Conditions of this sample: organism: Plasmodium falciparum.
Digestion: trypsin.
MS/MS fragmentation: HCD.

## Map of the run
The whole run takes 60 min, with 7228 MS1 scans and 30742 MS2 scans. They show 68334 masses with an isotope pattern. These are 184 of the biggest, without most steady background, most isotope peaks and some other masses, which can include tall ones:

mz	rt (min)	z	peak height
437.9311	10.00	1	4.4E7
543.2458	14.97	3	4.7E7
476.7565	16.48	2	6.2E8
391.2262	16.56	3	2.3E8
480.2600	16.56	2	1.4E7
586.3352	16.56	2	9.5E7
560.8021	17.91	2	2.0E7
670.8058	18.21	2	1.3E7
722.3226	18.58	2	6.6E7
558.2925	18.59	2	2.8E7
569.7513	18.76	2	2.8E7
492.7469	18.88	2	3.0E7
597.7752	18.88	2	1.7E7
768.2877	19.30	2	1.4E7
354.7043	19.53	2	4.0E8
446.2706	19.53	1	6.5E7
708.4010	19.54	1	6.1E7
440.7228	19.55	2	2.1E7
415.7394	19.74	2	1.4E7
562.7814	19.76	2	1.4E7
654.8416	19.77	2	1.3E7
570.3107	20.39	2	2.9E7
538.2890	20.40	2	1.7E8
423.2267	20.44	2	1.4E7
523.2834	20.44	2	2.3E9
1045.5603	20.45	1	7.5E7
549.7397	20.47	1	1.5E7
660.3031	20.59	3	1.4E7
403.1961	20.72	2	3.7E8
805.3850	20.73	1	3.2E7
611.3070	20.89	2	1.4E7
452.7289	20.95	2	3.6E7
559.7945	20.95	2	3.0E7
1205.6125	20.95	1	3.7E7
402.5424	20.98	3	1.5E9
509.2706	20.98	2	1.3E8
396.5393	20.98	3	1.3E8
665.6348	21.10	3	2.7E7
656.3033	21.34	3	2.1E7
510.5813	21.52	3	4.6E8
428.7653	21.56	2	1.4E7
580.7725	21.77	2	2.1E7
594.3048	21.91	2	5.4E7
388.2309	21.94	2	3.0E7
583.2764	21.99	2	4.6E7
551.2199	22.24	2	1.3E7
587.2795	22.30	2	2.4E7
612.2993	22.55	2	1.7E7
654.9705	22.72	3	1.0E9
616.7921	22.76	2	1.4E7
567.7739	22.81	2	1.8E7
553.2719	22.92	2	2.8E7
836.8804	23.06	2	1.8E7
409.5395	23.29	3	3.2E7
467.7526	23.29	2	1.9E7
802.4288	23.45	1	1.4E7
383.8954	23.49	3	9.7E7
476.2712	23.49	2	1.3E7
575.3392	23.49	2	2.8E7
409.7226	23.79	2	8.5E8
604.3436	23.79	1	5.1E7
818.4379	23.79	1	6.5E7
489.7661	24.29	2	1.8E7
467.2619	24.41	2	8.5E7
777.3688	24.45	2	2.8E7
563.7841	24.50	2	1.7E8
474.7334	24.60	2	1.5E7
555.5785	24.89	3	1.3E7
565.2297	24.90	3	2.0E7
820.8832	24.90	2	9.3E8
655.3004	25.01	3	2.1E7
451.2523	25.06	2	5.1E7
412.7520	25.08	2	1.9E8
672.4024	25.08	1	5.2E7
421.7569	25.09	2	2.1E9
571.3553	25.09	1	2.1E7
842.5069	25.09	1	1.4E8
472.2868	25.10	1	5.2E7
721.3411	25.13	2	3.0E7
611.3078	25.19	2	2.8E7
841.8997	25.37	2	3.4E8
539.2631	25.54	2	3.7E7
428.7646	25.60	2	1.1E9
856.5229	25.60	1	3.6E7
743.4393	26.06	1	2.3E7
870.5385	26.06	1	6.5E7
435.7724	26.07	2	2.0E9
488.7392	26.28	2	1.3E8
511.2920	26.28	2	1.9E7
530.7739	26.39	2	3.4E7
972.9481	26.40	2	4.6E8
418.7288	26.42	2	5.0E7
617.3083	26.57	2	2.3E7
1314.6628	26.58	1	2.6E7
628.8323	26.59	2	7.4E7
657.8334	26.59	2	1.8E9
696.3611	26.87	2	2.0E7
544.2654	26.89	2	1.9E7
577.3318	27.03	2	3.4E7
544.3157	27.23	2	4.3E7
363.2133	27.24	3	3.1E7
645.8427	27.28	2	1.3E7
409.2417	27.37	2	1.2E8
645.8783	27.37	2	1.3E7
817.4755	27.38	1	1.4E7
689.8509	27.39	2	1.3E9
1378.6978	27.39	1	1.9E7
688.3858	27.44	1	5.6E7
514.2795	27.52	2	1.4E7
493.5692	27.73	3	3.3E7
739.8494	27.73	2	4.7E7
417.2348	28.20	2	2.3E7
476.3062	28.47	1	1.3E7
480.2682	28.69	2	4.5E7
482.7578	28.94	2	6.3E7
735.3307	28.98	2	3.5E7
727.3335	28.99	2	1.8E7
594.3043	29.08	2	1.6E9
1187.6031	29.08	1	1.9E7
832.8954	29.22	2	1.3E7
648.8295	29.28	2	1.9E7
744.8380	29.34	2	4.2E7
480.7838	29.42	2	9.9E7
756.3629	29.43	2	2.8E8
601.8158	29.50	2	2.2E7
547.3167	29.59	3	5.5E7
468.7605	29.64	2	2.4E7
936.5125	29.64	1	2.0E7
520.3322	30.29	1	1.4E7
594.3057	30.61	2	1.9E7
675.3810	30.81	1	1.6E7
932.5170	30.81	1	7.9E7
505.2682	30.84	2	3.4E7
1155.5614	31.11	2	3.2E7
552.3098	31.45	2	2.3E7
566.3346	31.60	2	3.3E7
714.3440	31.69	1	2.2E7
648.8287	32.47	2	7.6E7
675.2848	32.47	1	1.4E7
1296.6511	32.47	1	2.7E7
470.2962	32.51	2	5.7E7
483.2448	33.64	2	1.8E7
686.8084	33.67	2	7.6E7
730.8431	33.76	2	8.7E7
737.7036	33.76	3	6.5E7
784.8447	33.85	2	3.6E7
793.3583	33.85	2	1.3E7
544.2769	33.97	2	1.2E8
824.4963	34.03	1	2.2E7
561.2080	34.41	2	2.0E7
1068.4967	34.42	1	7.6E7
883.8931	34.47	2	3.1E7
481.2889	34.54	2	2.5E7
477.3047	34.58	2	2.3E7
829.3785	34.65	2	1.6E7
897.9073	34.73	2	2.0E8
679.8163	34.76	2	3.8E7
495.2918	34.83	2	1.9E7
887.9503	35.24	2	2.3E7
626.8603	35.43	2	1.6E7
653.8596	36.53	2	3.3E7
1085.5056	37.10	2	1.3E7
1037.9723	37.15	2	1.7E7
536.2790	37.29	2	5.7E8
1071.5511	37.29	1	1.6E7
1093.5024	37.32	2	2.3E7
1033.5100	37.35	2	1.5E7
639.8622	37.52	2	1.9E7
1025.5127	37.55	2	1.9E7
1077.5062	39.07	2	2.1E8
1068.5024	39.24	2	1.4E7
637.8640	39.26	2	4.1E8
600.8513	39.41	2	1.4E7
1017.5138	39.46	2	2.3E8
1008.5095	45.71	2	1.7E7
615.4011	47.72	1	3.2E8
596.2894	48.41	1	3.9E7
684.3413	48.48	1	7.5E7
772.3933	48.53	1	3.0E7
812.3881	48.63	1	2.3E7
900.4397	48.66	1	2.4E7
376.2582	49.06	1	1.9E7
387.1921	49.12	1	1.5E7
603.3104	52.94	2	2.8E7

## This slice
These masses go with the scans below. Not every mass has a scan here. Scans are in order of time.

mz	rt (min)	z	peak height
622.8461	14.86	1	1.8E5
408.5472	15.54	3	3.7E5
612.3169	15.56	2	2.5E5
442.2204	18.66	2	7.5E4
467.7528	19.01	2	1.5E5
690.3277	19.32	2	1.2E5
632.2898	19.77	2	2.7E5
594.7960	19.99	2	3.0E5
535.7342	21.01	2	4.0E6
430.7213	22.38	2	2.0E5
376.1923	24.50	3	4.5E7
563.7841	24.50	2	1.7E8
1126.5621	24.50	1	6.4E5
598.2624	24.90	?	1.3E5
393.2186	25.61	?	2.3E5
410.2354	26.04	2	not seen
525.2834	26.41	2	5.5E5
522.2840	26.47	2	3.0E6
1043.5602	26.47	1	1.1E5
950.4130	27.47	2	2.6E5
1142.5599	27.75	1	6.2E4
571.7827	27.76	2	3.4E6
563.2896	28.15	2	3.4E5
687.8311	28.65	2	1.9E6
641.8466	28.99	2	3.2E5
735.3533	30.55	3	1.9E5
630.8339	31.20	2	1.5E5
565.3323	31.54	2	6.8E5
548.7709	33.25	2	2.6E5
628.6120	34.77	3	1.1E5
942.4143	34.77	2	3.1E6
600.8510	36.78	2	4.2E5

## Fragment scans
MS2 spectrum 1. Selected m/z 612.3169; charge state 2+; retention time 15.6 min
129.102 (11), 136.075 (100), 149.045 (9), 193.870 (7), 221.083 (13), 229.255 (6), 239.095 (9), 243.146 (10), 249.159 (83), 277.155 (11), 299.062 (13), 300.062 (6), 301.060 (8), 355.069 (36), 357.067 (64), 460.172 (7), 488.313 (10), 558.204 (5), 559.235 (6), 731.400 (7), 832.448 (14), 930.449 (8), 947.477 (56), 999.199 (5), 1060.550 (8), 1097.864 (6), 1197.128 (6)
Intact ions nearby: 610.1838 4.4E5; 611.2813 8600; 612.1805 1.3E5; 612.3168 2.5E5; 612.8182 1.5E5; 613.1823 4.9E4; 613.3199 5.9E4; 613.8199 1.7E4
Matched peaks: 488.313 (y(4)); 731.400 (y(6)); 832.448 (y(7)); 947.477 (y(8)); 1060.550 (y(9)); 277.155 (b(2)); 129.102 (y(1)-H2O); 930.449 (y(8)-NH3); 249.159 (a(2)); 136.075 (Imm-Y)
Sequences that fit:
  YIDTQDVNKK	high, 99%

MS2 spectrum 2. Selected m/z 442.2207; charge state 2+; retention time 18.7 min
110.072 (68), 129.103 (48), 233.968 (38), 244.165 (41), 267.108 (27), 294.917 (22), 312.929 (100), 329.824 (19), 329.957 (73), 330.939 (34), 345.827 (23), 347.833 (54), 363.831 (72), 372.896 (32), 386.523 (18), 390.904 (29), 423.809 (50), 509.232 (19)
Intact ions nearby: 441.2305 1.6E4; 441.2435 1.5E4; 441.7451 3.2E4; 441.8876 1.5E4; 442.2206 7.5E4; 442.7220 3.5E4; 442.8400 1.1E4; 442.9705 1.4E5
Matched peaks: 244.165 (y(2)); 267.108 (b(2)); 509.232 (b(4)); 129.103 (y(1)-H2O); 110.072 (Imm-H)
Sequences that fit:
  HEIEMPK	fairly high, 95%

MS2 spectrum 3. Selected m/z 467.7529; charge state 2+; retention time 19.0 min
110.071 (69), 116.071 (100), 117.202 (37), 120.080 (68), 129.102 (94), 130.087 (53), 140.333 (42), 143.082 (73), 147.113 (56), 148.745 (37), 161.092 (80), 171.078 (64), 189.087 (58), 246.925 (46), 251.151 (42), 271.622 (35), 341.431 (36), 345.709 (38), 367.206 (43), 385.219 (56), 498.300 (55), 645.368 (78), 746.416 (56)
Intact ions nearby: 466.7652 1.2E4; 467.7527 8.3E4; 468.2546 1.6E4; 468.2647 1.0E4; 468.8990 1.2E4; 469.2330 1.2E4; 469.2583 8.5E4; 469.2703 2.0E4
Matched peaks: 147.113 (y(1)); 385.219 (y(3)); 498.300 (y(4)); 645.368 (y(5)); 746.416 (y(6)); 189.087 (b(2)); 129.102 (y(1)-H2O); 130.087 (y(1)-NH3); 367.206 (y(3)-H2O); 171.078 (b(2)-H2O); 161.092 (a(2)); 251.151 (int. LH); 110.071 (Imm-H); 120.080 (Imm-F)
Sequences that fit:
  STTFLHTK	high, 99%

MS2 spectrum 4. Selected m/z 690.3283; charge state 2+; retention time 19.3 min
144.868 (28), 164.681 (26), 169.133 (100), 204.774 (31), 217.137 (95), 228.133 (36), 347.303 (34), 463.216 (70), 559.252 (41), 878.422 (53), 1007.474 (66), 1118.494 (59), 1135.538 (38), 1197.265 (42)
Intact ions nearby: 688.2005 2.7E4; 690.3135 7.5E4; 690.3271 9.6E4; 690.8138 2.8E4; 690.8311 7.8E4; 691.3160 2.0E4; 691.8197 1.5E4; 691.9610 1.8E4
Matched peaks: 463.216 (y(4)); 878.422 (y(8)); 1007.474 (y(9)); 1135.538 (y(10)); 1118.494 (b(10)); 559.252 (y(10)-H2O^2); 217.137 (a(2)); 228.133 (int. NI)
Sequences that fit:
  LMQESTNISNDK	fairly high, 90%

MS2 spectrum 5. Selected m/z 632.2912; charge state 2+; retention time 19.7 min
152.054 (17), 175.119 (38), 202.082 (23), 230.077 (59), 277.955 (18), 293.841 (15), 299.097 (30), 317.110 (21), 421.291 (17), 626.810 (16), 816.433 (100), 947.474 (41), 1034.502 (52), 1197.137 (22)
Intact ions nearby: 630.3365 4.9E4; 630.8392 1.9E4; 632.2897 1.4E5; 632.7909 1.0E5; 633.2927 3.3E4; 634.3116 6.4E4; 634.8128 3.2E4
Matched peaks: 175.119 (y(1)); 816.433 (y(7)); 947.474 (y(8)); 1034.502 (y(9)); 230.077 (b(2)); 317.110 (b(3)); 299.097 (b(3)-H2O); 202.082 (a(2))
Sequences that fit:
  NDSMSNNNLVR	fairly high, 90%

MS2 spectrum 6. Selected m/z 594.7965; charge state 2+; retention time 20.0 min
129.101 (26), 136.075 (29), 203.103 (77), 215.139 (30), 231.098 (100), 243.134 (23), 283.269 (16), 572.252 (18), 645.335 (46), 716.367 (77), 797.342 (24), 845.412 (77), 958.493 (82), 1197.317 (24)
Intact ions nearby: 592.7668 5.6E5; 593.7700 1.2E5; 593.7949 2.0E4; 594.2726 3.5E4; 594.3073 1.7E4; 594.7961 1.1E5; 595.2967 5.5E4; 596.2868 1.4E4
Matched peaks: 645.335 (y(5)); 716.367 (y(6)); 845.412 (y(7)); 958.493 (y(8)); 231.098 (b(2)); 203.103 (a(2)); 215.139 (int. EI-CO); 243.134 (int. EI)
Sequences that fit:
  TEIEANNIER	fairly high, 90%

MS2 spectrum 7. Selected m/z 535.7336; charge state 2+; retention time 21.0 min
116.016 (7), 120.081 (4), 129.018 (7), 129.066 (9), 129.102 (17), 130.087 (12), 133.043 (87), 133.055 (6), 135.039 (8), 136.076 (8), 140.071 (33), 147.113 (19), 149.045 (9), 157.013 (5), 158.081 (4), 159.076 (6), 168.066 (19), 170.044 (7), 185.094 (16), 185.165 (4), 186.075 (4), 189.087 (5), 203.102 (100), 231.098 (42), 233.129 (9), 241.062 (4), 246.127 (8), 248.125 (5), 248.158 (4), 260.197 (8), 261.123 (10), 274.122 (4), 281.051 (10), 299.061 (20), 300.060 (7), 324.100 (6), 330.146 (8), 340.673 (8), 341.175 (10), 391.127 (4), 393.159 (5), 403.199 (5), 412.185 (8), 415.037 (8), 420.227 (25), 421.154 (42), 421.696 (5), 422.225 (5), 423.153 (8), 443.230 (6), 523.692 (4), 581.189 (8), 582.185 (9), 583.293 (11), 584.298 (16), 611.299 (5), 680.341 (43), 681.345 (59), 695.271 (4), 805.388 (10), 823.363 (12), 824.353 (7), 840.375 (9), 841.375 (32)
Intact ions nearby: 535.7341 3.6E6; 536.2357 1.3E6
Matched peaks: 147.113 (y(1)); 260.197 (y(2)); 420.227 (y(3)); 583.293 (y(4)); 680.341 (y(5)); 340.673 (y(5)^2); 840.375 (y(6)); 231.098 (b(2)); 391.127 (b(3)); 129.102 (y(1)-H2O); 130.087 (y(1)-NH3); 403.199 (y(3)-NH3); 203.102 (a(2)); 421.154 (int. C[Carbamidomethyl]PY); 133.043 (Imm-C(cam)); 136.076 (Imm-Y)
Sequences that fit:
  TEC[Carbamidomethyl]PYC[Carbamidomethyl]IK	high, 99%

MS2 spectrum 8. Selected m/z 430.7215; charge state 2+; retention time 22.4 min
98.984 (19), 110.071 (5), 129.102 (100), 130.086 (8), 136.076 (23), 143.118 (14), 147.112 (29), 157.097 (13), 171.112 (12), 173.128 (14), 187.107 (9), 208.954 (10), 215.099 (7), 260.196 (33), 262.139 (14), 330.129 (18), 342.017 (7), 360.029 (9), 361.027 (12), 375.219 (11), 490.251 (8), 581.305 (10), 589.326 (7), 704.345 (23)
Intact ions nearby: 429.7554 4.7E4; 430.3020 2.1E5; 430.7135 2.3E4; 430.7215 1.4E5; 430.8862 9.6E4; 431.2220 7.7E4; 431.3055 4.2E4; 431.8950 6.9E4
Matched peaks: 147.112 (y(1)); 262.139 (y(2)); 375.219 (y(3)); 490.251 (y(4)); 589.326 (y(5)); 704.345 (y(6)); 157.097 (b(2)); 130.086 (y(1)-NH3); 581.305 (b(6)-H2O); 129.102 (a(2)); 330.129 (int. DVD)
Sequences that fit:
  GVDVDLDK	high, 99%

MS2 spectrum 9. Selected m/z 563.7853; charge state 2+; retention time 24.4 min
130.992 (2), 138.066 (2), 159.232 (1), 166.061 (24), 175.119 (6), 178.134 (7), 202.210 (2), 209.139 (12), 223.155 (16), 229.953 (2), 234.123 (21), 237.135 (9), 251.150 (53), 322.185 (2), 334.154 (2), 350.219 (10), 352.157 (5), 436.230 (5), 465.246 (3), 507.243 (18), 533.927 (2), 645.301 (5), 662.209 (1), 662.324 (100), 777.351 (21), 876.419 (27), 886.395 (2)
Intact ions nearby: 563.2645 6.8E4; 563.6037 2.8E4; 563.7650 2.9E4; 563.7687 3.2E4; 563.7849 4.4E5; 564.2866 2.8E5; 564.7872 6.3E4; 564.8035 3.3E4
Matched peaks: 175.119 (y(1)); 322.185 (y(2)); 436.230 (y(3)); 662.324 (y(5)); 777.351 (y(6)); 876.419 (y(7)); 507.243 (y(8)^2); 251.150 (b(2)); 350.219 (b(3)); 465.246 (b(4)); 645.301 (y(5)-NH3); 223.155 (a(2)); 209.139 (int. HV-CO); 237.135 (int. HV)
Sequences that fit:
  LHVDPENFR	high, 99%

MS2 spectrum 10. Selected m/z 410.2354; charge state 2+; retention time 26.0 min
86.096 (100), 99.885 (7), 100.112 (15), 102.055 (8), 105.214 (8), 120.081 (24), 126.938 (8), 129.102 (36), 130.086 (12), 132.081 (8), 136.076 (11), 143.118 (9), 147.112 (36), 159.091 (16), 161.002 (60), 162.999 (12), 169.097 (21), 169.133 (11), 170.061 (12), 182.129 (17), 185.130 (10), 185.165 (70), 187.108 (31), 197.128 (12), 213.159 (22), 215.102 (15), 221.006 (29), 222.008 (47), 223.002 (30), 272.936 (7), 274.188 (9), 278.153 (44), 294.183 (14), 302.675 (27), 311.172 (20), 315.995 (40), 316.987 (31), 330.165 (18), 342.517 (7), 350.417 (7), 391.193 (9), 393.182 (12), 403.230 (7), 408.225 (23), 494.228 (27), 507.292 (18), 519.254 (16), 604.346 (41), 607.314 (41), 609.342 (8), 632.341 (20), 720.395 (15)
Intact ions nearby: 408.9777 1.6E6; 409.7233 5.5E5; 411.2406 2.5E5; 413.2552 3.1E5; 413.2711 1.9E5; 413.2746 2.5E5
Matched peaks: 147.112 (y(1)); 278.153 (y(2)); 393.182 (y(3)); 494.228 (y(4)); 607.314 (y(5)); 720.395 (y(6)); 213.159 (b(2)); 129.102 (y(1)-H2O); 130.086 (y(1)-NH3); 185.165 (a(2)); 330.165 (int. ITD); 86.096 (Imm-L/I)
Sequences that fit:
  VLITDMK	low, 50%
  VIITDMK	low, 50%

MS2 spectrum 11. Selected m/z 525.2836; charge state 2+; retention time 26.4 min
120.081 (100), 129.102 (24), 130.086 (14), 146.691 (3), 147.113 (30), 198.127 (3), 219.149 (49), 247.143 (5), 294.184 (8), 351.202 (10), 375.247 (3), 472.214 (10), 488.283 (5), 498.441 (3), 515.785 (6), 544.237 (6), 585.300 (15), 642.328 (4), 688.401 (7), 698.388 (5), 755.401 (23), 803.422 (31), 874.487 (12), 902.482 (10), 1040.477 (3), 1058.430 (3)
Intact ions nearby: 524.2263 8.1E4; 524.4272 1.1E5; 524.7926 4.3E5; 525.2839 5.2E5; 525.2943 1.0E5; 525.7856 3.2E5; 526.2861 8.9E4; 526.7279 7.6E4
Matched peaks: 147.113 (y(1)); 488.283 (y(4)); 688.401 (y(6)); 803.422 (y(7)); 902.482 (y(8)); 247.143 (b(2)); 129.102 (y(1)-H2O); 130.086 (y(1)-NH3); 219.149 (a(2)); 120.081 (Imm-F)
Sequences that fit:
  FVDSINNIK	high, 99%

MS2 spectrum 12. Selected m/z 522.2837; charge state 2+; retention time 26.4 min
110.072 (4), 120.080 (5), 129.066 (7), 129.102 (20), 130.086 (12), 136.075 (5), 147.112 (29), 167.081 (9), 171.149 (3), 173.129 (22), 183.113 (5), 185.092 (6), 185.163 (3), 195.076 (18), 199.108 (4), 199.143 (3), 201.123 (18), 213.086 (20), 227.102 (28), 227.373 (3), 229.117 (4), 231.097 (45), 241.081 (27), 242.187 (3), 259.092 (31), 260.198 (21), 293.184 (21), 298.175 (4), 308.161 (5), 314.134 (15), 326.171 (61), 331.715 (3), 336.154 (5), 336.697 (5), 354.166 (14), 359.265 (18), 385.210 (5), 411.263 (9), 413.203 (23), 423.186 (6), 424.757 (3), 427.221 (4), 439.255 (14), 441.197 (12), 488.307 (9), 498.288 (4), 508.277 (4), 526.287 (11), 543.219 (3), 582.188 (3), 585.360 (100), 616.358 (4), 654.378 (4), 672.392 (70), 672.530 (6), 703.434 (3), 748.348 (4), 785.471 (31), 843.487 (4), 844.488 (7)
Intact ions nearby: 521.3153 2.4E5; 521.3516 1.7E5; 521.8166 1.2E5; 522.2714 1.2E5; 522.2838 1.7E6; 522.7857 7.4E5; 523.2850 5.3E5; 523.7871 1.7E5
Matched peaks: 147.112 (y(1)); 260.198 (y(2)); 359.265 (y(3)); 488.307 (y(4)); 585.360 (y(5)); 293.184 (y(5)^2); 672.392 (y(6)); 336.697 (y(6)^2); 785.471 (y(7)); 259.092 (b(2)); 129.102 (y(1)-H2O); 130.086 (y(1)-NH3); 242.187 (y(2)-H2O); 654.378 (y(6)-H2O); 241.081 (b(2)-H2O); 354.166 (b(3)-H2O); 441.197 (b(4)-H2O); 231.097 (a(2)); 167.081 (int. SP-H2O); 173.129 (int. LS-CO); 183.113 (int. LS-H2O); 185.092 (int. SP); 199.108 (int. PE-CO); 201.123 (int. LS); 227.102 (int. PE); 229.117 (int. EV); 298.175 (int. LSP); 308.161 (int. PEV-H2O); 314.134 (int. SPE); 326.171 (int. PEV); 413.203 (int. SPEV); 427.221 (int. ELSP); 439.255 (int. PEVI)
Sequences that fit:
  EELSPEVIK	high, 99%

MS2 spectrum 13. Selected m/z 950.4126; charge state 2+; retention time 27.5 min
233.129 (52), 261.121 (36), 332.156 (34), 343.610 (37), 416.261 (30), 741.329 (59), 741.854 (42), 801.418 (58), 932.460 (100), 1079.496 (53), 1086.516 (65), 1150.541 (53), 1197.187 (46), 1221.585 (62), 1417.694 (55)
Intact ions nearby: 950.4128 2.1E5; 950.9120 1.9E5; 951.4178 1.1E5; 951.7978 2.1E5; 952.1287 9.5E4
Matched peaks: 416.261 (y(4)); 801.418 (y(8)); 932.460 (y(9)); 1079.496 (y(10)); 1150.541 (y(11)); 1221.585 (y(12)); 1417.694 (y(14)-CH4SO); 233.129 (int. PY-CO); 261.121 (int. PY)
Sequences that fit:
  DESSPYAAM[Oxidation]MAAQDVAAR	fairly high, 85%

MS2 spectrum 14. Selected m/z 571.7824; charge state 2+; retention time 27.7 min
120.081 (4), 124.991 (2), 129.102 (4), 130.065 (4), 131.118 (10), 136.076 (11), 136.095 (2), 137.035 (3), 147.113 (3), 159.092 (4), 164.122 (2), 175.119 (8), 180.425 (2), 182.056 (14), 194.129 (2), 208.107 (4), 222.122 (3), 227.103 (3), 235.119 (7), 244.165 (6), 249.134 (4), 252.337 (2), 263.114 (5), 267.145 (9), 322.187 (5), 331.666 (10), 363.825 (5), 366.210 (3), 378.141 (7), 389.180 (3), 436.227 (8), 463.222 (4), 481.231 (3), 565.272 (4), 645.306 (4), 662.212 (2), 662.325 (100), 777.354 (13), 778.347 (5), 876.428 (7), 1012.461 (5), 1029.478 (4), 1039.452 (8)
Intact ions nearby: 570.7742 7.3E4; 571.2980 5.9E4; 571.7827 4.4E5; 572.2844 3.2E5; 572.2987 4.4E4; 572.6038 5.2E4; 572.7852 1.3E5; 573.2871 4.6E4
Relative to scan 9, the neutral mass is about 15.99 Da heavier. Recurring here: scan 9's y(1), y(2), y(3), y(5), y(6) and y(7). Shifted by that mass: scan 9's b(2) to 267.145, b(3) to 366.210.
Matched peaks: 175.119 (y(1)); 322.187 (y(2)); 436.227 (y(3)); 565.272 (y(4)); 662.325 (y(5)); 331.666 (y(5)^2); 777.354 (y(6)); 389.180 (y(6)^2); 876.428 (y(7)); 1029.478 (y(8)); 267.145 (b(2)); 366.210 (b(3)); 645.306 (y(5)-NH3); 1012.461 (y(8)-NH3); 249.134 (b(2)-H2O); 227.103 (int. PE); 120.081 (Imm-F)
Sequences that fit:
  LH[Oxidation]VDPENFR	fairly high, 90%

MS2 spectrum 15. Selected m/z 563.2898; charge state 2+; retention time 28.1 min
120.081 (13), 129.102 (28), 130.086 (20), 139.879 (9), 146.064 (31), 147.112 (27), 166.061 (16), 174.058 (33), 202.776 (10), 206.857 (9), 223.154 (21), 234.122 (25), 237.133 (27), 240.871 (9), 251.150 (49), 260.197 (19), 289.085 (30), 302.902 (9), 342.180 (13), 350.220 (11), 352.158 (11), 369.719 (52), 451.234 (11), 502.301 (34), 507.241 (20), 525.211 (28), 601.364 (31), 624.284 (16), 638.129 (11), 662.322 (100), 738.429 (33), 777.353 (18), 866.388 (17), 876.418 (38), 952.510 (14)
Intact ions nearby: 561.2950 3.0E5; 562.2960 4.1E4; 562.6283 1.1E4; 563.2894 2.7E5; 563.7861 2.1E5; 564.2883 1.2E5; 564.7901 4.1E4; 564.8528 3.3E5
Matched peaks: 147.112 (y(1)); 260.197 (y(2)); 502.301 (y(4)); 601.364 (y(5)); 738.429 (y(6)); 369.719 (y(6)^2); 952.510 (y(8)); 174.058 (b(1)); 289.085 (b(2)); 525.211 (b(4)); 624.284 (b(5)); 866.388 (b(7)); 129.102 (y(1)-H2O); 130.086 (y(1)-NH3); 146.064 (a(1)); 237.133 (int. VH); 342.180 (int. VNQ); 451.234 (int. DVHV)
Sequences that fit:
  [Acetyl]-MDVHVNQLK	high, 99%

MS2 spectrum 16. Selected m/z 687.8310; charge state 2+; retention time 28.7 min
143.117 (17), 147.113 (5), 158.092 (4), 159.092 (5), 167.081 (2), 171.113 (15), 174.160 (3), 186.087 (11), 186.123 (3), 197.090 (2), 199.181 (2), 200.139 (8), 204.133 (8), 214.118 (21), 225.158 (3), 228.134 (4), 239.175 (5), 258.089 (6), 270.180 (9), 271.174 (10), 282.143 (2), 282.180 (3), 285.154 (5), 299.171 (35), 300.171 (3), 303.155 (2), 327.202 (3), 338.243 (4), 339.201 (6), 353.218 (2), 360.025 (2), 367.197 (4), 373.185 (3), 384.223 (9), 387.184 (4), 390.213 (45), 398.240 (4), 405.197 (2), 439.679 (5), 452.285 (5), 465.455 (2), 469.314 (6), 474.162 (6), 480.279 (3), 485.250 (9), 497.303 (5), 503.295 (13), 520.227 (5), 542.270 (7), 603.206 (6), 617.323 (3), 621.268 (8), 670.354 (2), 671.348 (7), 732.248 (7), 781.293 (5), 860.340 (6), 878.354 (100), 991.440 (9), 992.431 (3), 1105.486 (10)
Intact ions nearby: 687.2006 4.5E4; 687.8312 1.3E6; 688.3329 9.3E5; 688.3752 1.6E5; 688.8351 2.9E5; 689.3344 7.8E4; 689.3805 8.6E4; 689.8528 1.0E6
Matched peaks: 147.113 (y(1)); 405.197 (y(3)); 520.227 (y(4)); 621.268 (y(5)); 781.293 (y(6)); 878.354 (y(7)); 439.679 (y(7)^2); 991.440 (y(8)); 1105.486 (y(9)); 171.113 (b(2)); 270.180 (b(3)); 384.223 (b(4)); 497.303 (b(5)); 387.184 (y(3)-H2O); 860.340 (y(7)-H2O); 367.197 (b(4)-NH3); 480.279 (b(5)-NH3); 143.117 (a(2)); 469.314 (a(5)); 186.123 (int. VN-CO); 200.139 (int. NI-CO); 214.118 (int. VN); 228.134 (int. NI); 258.089 (int. PC[Carbamidomethyl]); 327.202 (int. LVN); 474.162 (int. PC[Carbamidomethyl]TD); 603.206 (int. PC[Carbamidomethyl]TDE); 732.248 (int. PC[Carbamidomethyl]TDEE)
Sequences that fit:
  GLVNIPC[Carbamidomethyl]TDEEK	high, 99%

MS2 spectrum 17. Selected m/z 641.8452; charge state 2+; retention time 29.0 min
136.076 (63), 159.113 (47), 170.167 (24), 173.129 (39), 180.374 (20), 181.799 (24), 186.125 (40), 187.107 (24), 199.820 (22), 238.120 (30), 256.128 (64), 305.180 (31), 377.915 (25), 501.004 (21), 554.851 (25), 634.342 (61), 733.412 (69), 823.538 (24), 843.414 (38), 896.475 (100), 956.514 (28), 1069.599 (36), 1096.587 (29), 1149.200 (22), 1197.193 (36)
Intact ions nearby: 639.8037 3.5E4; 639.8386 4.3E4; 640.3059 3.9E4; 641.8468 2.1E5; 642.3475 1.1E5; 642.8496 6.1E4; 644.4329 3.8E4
Matched peaks: 305.180 (y(3)); 634.342 (y(6)); 733.412 (y(7)); 896.475 (y(8)); 1096.587 (y(10)); 187.107 (b(2)); 256.128 (b(3)-H2O); 159.113 (a(2)); 136.076 (Imm-Y)
Sequences that fit:
  VSSIYVSEIASK	fairly high, 90%

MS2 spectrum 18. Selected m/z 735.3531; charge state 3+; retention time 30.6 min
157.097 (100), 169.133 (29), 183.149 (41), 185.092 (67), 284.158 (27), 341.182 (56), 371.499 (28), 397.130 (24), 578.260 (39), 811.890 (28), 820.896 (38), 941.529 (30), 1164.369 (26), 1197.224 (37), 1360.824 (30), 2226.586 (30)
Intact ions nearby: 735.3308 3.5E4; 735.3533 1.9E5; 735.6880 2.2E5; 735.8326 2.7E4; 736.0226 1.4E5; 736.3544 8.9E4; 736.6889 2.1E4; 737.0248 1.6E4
Matched peaks: no ion series assigned
Sequences that fit: unidentified

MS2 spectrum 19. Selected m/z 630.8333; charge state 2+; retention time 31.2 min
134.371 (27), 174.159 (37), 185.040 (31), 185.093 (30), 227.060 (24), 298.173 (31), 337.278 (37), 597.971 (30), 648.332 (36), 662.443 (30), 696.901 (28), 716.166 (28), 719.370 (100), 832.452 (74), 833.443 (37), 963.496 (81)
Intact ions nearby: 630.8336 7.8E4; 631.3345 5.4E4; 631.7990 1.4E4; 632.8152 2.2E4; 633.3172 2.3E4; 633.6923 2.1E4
Matched peaks: 648.332 (y(6)); 719.370 (y(7)); 832.452 (y(8)); 963.496 (y(9)); 185.093 (b(2)); 298.173 (b(3))
Sequences that fit:
  SPIMIATDVASR	fairly high, 90%

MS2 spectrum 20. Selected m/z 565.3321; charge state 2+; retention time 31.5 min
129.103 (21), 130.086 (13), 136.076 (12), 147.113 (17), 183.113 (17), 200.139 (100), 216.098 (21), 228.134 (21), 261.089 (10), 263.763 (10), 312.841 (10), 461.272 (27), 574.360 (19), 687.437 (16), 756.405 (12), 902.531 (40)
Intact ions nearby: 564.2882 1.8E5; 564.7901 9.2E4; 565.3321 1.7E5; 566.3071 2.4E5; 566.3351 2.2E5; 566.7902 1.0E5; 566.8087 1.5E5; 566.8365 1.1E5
Matched peaks: 147.113 (y(1)); 461.272 (y(4)); 574.360 (y(5)); 687.437 (y(6)); 902.531 (y(8)); 228.134 (b(2)); 129.103 (y(1)-H2O); 130.086 (y(1)-NH3); 200.139 (a(2)); 216.098 (int. NT)
Sequences that fit:
  NLNTLITNVK	high, 99%

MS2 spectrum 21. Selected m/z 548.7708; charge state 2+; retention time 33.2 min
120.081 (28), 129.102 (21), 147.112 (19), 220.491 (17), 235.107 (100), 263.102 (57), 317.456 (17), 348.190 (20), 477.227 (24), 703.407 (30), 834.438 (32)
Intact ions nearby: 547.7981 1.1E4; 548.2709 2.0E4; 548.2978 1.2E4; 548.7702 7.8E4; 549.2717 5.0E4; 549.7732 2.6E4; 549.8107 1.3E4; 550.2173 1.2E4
Matched peaks: 147.112 (y(1)); 348.190 (y(3)); 477.227 (y(4)); 703.407 (y(6)); 834.438 (y(7)); 263.102 (b(2)); 129.102 (y(1)-H2O); 235.107 (a(2)); 120.081 (Imm-F)
Sequences that fit:
  DFMLIESNK	high, 99%

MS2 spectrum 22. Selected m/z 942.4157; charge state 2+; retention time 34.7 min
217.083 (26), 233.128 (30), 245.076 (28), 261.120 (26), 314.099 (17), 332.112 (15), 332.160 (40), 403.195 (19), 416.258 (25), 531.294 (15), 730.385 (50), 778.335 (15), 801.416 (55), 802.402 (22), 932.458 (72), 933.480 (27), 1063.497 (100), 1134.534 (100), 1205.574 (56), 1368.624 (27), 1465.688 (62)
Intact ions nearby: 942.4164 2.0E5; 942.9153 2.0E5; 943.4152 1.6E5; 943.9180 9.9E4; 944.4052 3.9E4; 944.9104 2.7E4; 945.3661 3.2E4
Against scan 13, this peptide measures about 15.99 Da lighter. Shared peaks include scan 13's y(4), y(8) and y(9). Moved by the same mass: that scan's y(10) to 1063.497, y(11) to 1134.534, y(12) to 1205.574.
Matched peaks: 416.258 (y(4)); 531.294 (y(5)); 730.385 (y(7)); 801.416 (y(8)); 932.458 (y(9)); 1063.497 (y(10)); 1134.534 (y(11)); 1205.574 (y(12)); 1368.624 (y(13)); 1465.688 (y(14)); 245.076 (b(2)); 332.112 (b(3)); 314.099 (b(3)-H2O); 217.083 (a(2)); 233.128 (int. PY-CO); 261.120 (int. PY); 332.160 (int. PYA); 403.195 (int. PYAA)
Sequences that fit:
  DESSPYAAMMAAQDVAAR	high, 99%

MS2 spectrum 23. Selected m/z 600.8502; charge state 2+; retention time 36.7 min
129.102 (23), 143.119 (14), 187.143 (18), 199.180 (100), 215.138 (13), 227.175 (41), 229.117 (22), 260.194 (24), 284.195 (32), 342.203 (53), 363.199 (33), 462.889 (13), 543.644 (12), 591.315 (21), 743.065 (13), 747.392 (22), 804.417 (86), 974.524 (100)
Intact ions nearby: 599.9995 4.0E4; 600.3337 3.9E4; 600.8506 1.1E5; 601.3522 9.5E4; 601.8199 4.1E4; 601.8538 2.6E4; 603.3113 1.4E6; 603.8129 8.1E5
Matched peaks: 363.199 (y(3)); 591.315 (y(5)); 747.392 (y(7)); 804.417 (y(8)); 974.524 (y(10)); 227.175 (b(2)); 284.195 (b(3)); 199.180 (a(2)); 229.117 (int. LD)
Sequences that fit:
  IIGLGGVLDTSR	high, 99%

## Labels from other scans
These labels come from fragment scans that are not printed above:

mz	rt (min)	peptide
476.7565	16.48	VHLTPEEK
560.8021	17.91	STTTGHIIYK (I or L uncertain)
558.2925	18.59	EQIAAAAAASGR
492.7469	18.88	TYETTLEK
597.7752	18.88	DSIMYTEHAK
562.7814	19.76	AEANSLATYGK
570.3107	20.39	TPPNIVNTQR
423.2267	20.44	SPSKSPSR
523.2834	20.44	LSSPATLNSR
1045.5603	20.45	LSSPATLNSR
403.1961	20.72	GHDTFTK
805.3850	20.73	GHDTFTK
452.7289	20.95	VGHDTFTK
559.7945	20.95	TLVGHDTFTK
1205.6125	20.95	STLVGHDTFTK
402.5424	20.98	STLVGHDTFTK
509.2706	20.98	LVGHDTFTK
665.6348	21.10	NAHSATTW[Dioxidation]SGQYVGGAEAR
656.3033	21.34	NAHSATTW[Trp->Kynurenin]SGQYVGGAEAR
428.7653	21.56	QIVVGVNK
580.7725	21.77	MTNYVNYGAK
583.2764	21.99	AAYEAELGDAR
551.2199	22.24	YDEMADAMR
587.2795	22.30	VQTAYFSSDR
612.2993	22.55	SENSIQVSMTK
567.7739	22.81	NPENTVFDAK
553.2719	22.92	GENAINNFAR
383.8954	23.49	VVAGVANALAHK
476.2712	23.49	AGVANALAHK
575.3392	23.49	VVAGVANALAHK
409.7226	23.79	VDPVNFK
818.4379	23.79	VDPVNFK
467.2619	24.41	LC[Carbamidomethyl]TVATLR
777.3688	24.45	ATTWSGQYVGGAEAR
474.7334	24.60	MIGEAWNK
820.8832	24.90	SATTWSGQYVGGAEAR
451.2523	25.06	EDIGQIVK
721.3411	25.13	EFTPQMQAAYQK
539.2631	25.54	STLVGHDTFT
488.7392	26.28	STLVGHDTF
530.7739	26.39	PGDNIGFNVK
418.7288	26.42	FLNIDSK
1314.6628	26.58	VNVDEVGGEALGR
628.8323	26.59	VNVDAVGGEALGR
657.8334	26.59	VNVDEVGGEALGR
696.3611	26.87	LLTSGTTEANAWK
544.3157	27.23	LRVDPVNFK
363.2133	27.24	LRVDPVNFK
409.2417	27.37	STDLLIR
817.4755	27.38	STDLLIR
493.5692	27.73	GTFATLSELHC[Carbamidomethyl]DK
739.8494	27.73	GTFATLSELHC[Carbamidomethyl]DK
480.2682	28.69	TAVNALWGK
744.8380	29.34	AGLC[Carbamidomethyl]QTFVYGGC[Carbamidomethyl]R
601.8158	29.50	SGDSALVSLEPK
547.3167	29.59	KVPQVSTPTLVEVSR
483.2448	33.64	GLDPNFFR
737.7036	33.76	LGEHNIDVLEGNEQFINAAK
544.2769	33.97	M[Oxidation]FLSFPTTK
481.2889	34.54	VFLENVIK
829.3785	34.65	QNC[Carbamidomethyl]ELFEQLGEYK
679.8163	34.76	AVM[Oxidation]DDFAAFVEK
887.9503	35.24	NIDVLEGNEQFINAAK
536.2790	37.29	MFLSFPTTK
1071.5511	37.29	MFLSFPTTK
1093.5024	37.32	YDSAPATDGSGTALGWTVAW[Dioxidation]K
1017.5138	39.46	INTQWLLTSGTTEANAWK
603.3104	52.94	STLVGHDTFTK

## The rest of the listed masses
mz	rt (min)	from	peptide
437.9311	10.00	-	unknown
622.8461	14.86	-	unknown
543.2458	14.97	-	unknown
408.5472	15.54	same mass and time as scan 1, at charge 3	YIDTQDVNKK
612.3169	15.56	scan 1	YIDTQDVNKK
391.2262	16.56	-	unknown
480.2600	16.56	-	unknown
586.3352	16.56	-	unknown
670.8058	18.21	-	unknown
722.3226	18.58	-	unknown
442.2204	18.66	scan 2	HEIEMPK
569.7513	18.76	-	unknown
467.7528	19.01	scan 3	STTFLHTK
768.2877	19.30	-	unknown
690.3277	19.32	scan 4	LMQESTNISNDK
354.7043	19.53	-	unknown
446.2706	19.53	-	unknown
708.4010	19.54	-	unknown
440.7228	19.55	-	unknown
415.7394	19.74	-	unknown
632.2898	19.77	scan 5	NDSMSNNNLVR
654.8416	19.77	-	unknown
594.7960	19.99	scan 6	TEIEANNIER
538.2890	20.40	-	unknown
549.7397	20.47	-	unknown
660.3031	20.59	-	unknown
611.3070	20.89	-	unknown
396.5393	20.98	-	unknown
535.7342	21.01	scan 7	TEC[Carbamidomethyl]PYC[Carbamidomethyl]IK
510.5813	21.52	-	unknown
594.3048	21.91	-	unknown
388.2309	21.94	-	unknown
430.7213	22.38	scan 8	GVDVDLDK
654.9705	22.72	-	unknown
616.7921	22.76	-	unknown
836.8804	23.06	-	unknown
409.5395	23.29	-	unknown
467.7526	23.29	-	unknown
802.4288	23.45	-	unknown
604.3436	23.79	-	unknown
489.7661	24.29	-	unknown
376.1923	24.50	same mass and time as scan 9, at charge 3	LHVDPENFR
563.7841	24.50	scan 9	LHVDPENFR
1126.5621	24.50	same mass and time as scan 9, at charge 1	LHVDPENFR
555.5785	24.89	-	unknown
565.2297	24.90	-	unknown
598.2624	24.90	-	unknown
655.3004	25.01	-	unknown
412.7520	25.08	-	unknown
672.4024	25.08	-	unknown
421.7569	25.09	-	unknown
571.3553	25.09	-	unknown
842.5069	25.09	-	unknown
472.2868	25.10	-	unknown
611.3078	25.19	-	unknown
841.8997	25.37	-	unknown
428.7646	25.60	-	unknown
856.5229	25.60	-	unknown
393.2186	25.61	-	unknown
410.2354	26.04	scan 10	VLITDMK (I or L uncertain)
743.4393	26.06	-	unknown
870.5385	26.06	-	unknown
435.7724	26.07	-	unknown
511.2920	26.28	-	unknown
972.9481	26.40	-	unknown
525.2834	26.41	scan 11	FVDSINNIK
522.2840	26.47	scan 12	EELSPEVIK
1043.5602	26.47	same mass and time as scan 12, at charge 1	EELSPEVIK
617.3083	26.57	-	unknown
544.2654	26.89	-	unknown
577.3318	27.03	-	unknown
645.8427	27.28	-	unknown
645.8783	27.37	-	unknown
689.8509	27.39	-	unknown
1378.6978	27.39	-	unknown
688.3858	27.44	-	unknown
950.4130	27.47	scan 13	DESSPYAAM[Oxidation]MAAQDVAAR
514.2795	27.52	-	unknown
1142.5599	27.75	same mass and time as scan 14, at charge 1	LH[Oxidation]VDPENFR
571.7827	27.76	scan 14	LH[Oxidation]VDPENFR
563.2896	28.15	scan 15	[Acetyl]-MDVHVNQLK
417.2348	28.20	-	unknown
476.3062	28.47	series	probably an ethoxylated polymer, one of a series with steps of C2H4O
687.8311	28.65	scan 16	GLVNIPC[Carbamidomethyl]TDEEK
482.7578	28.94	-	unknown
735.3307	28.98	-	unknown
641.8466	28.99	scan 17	VSSIYVSEIASK
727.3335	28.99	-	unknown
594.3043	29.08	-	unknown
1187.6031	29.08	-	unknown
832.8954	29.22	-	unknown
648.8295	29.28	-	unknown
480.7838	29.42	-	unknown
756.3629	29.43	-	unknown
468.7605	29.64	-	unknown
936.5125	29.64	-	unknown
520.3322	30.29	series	probably an ethoxylated polymer, one of a series with steps of C2H4O
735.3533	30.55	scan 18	unknown
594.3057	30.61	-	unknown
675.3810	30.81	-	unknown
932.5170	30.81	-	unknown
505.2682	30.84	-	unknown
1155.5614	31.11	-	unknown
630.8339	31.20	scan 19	SPIMIATDVASR
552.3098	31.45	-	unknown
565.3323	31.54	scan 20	NLNTLITNVK
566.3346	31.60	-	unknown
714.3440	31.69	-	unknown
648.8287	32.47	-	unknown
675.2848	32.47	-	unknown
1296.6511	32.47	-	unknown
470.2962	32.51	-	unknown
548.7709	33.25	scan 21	DFMLIESNK
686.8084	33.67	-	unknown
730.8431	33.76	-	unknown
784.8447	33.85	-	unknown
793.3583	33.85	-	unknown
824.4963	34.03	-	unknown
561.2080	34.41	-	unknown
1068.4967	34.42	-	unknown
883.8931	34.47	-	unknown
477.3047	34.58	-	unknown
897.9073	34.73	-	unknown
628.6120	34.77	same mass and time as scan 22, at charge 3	DESSPYAAMMAAQDVAAR
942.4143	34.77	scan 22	DESSPYAAMMAAQDVAAR
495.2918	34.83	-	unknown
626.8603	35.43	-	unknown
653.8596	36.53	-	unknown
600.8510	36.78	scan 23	IIGLGGVLDTSR
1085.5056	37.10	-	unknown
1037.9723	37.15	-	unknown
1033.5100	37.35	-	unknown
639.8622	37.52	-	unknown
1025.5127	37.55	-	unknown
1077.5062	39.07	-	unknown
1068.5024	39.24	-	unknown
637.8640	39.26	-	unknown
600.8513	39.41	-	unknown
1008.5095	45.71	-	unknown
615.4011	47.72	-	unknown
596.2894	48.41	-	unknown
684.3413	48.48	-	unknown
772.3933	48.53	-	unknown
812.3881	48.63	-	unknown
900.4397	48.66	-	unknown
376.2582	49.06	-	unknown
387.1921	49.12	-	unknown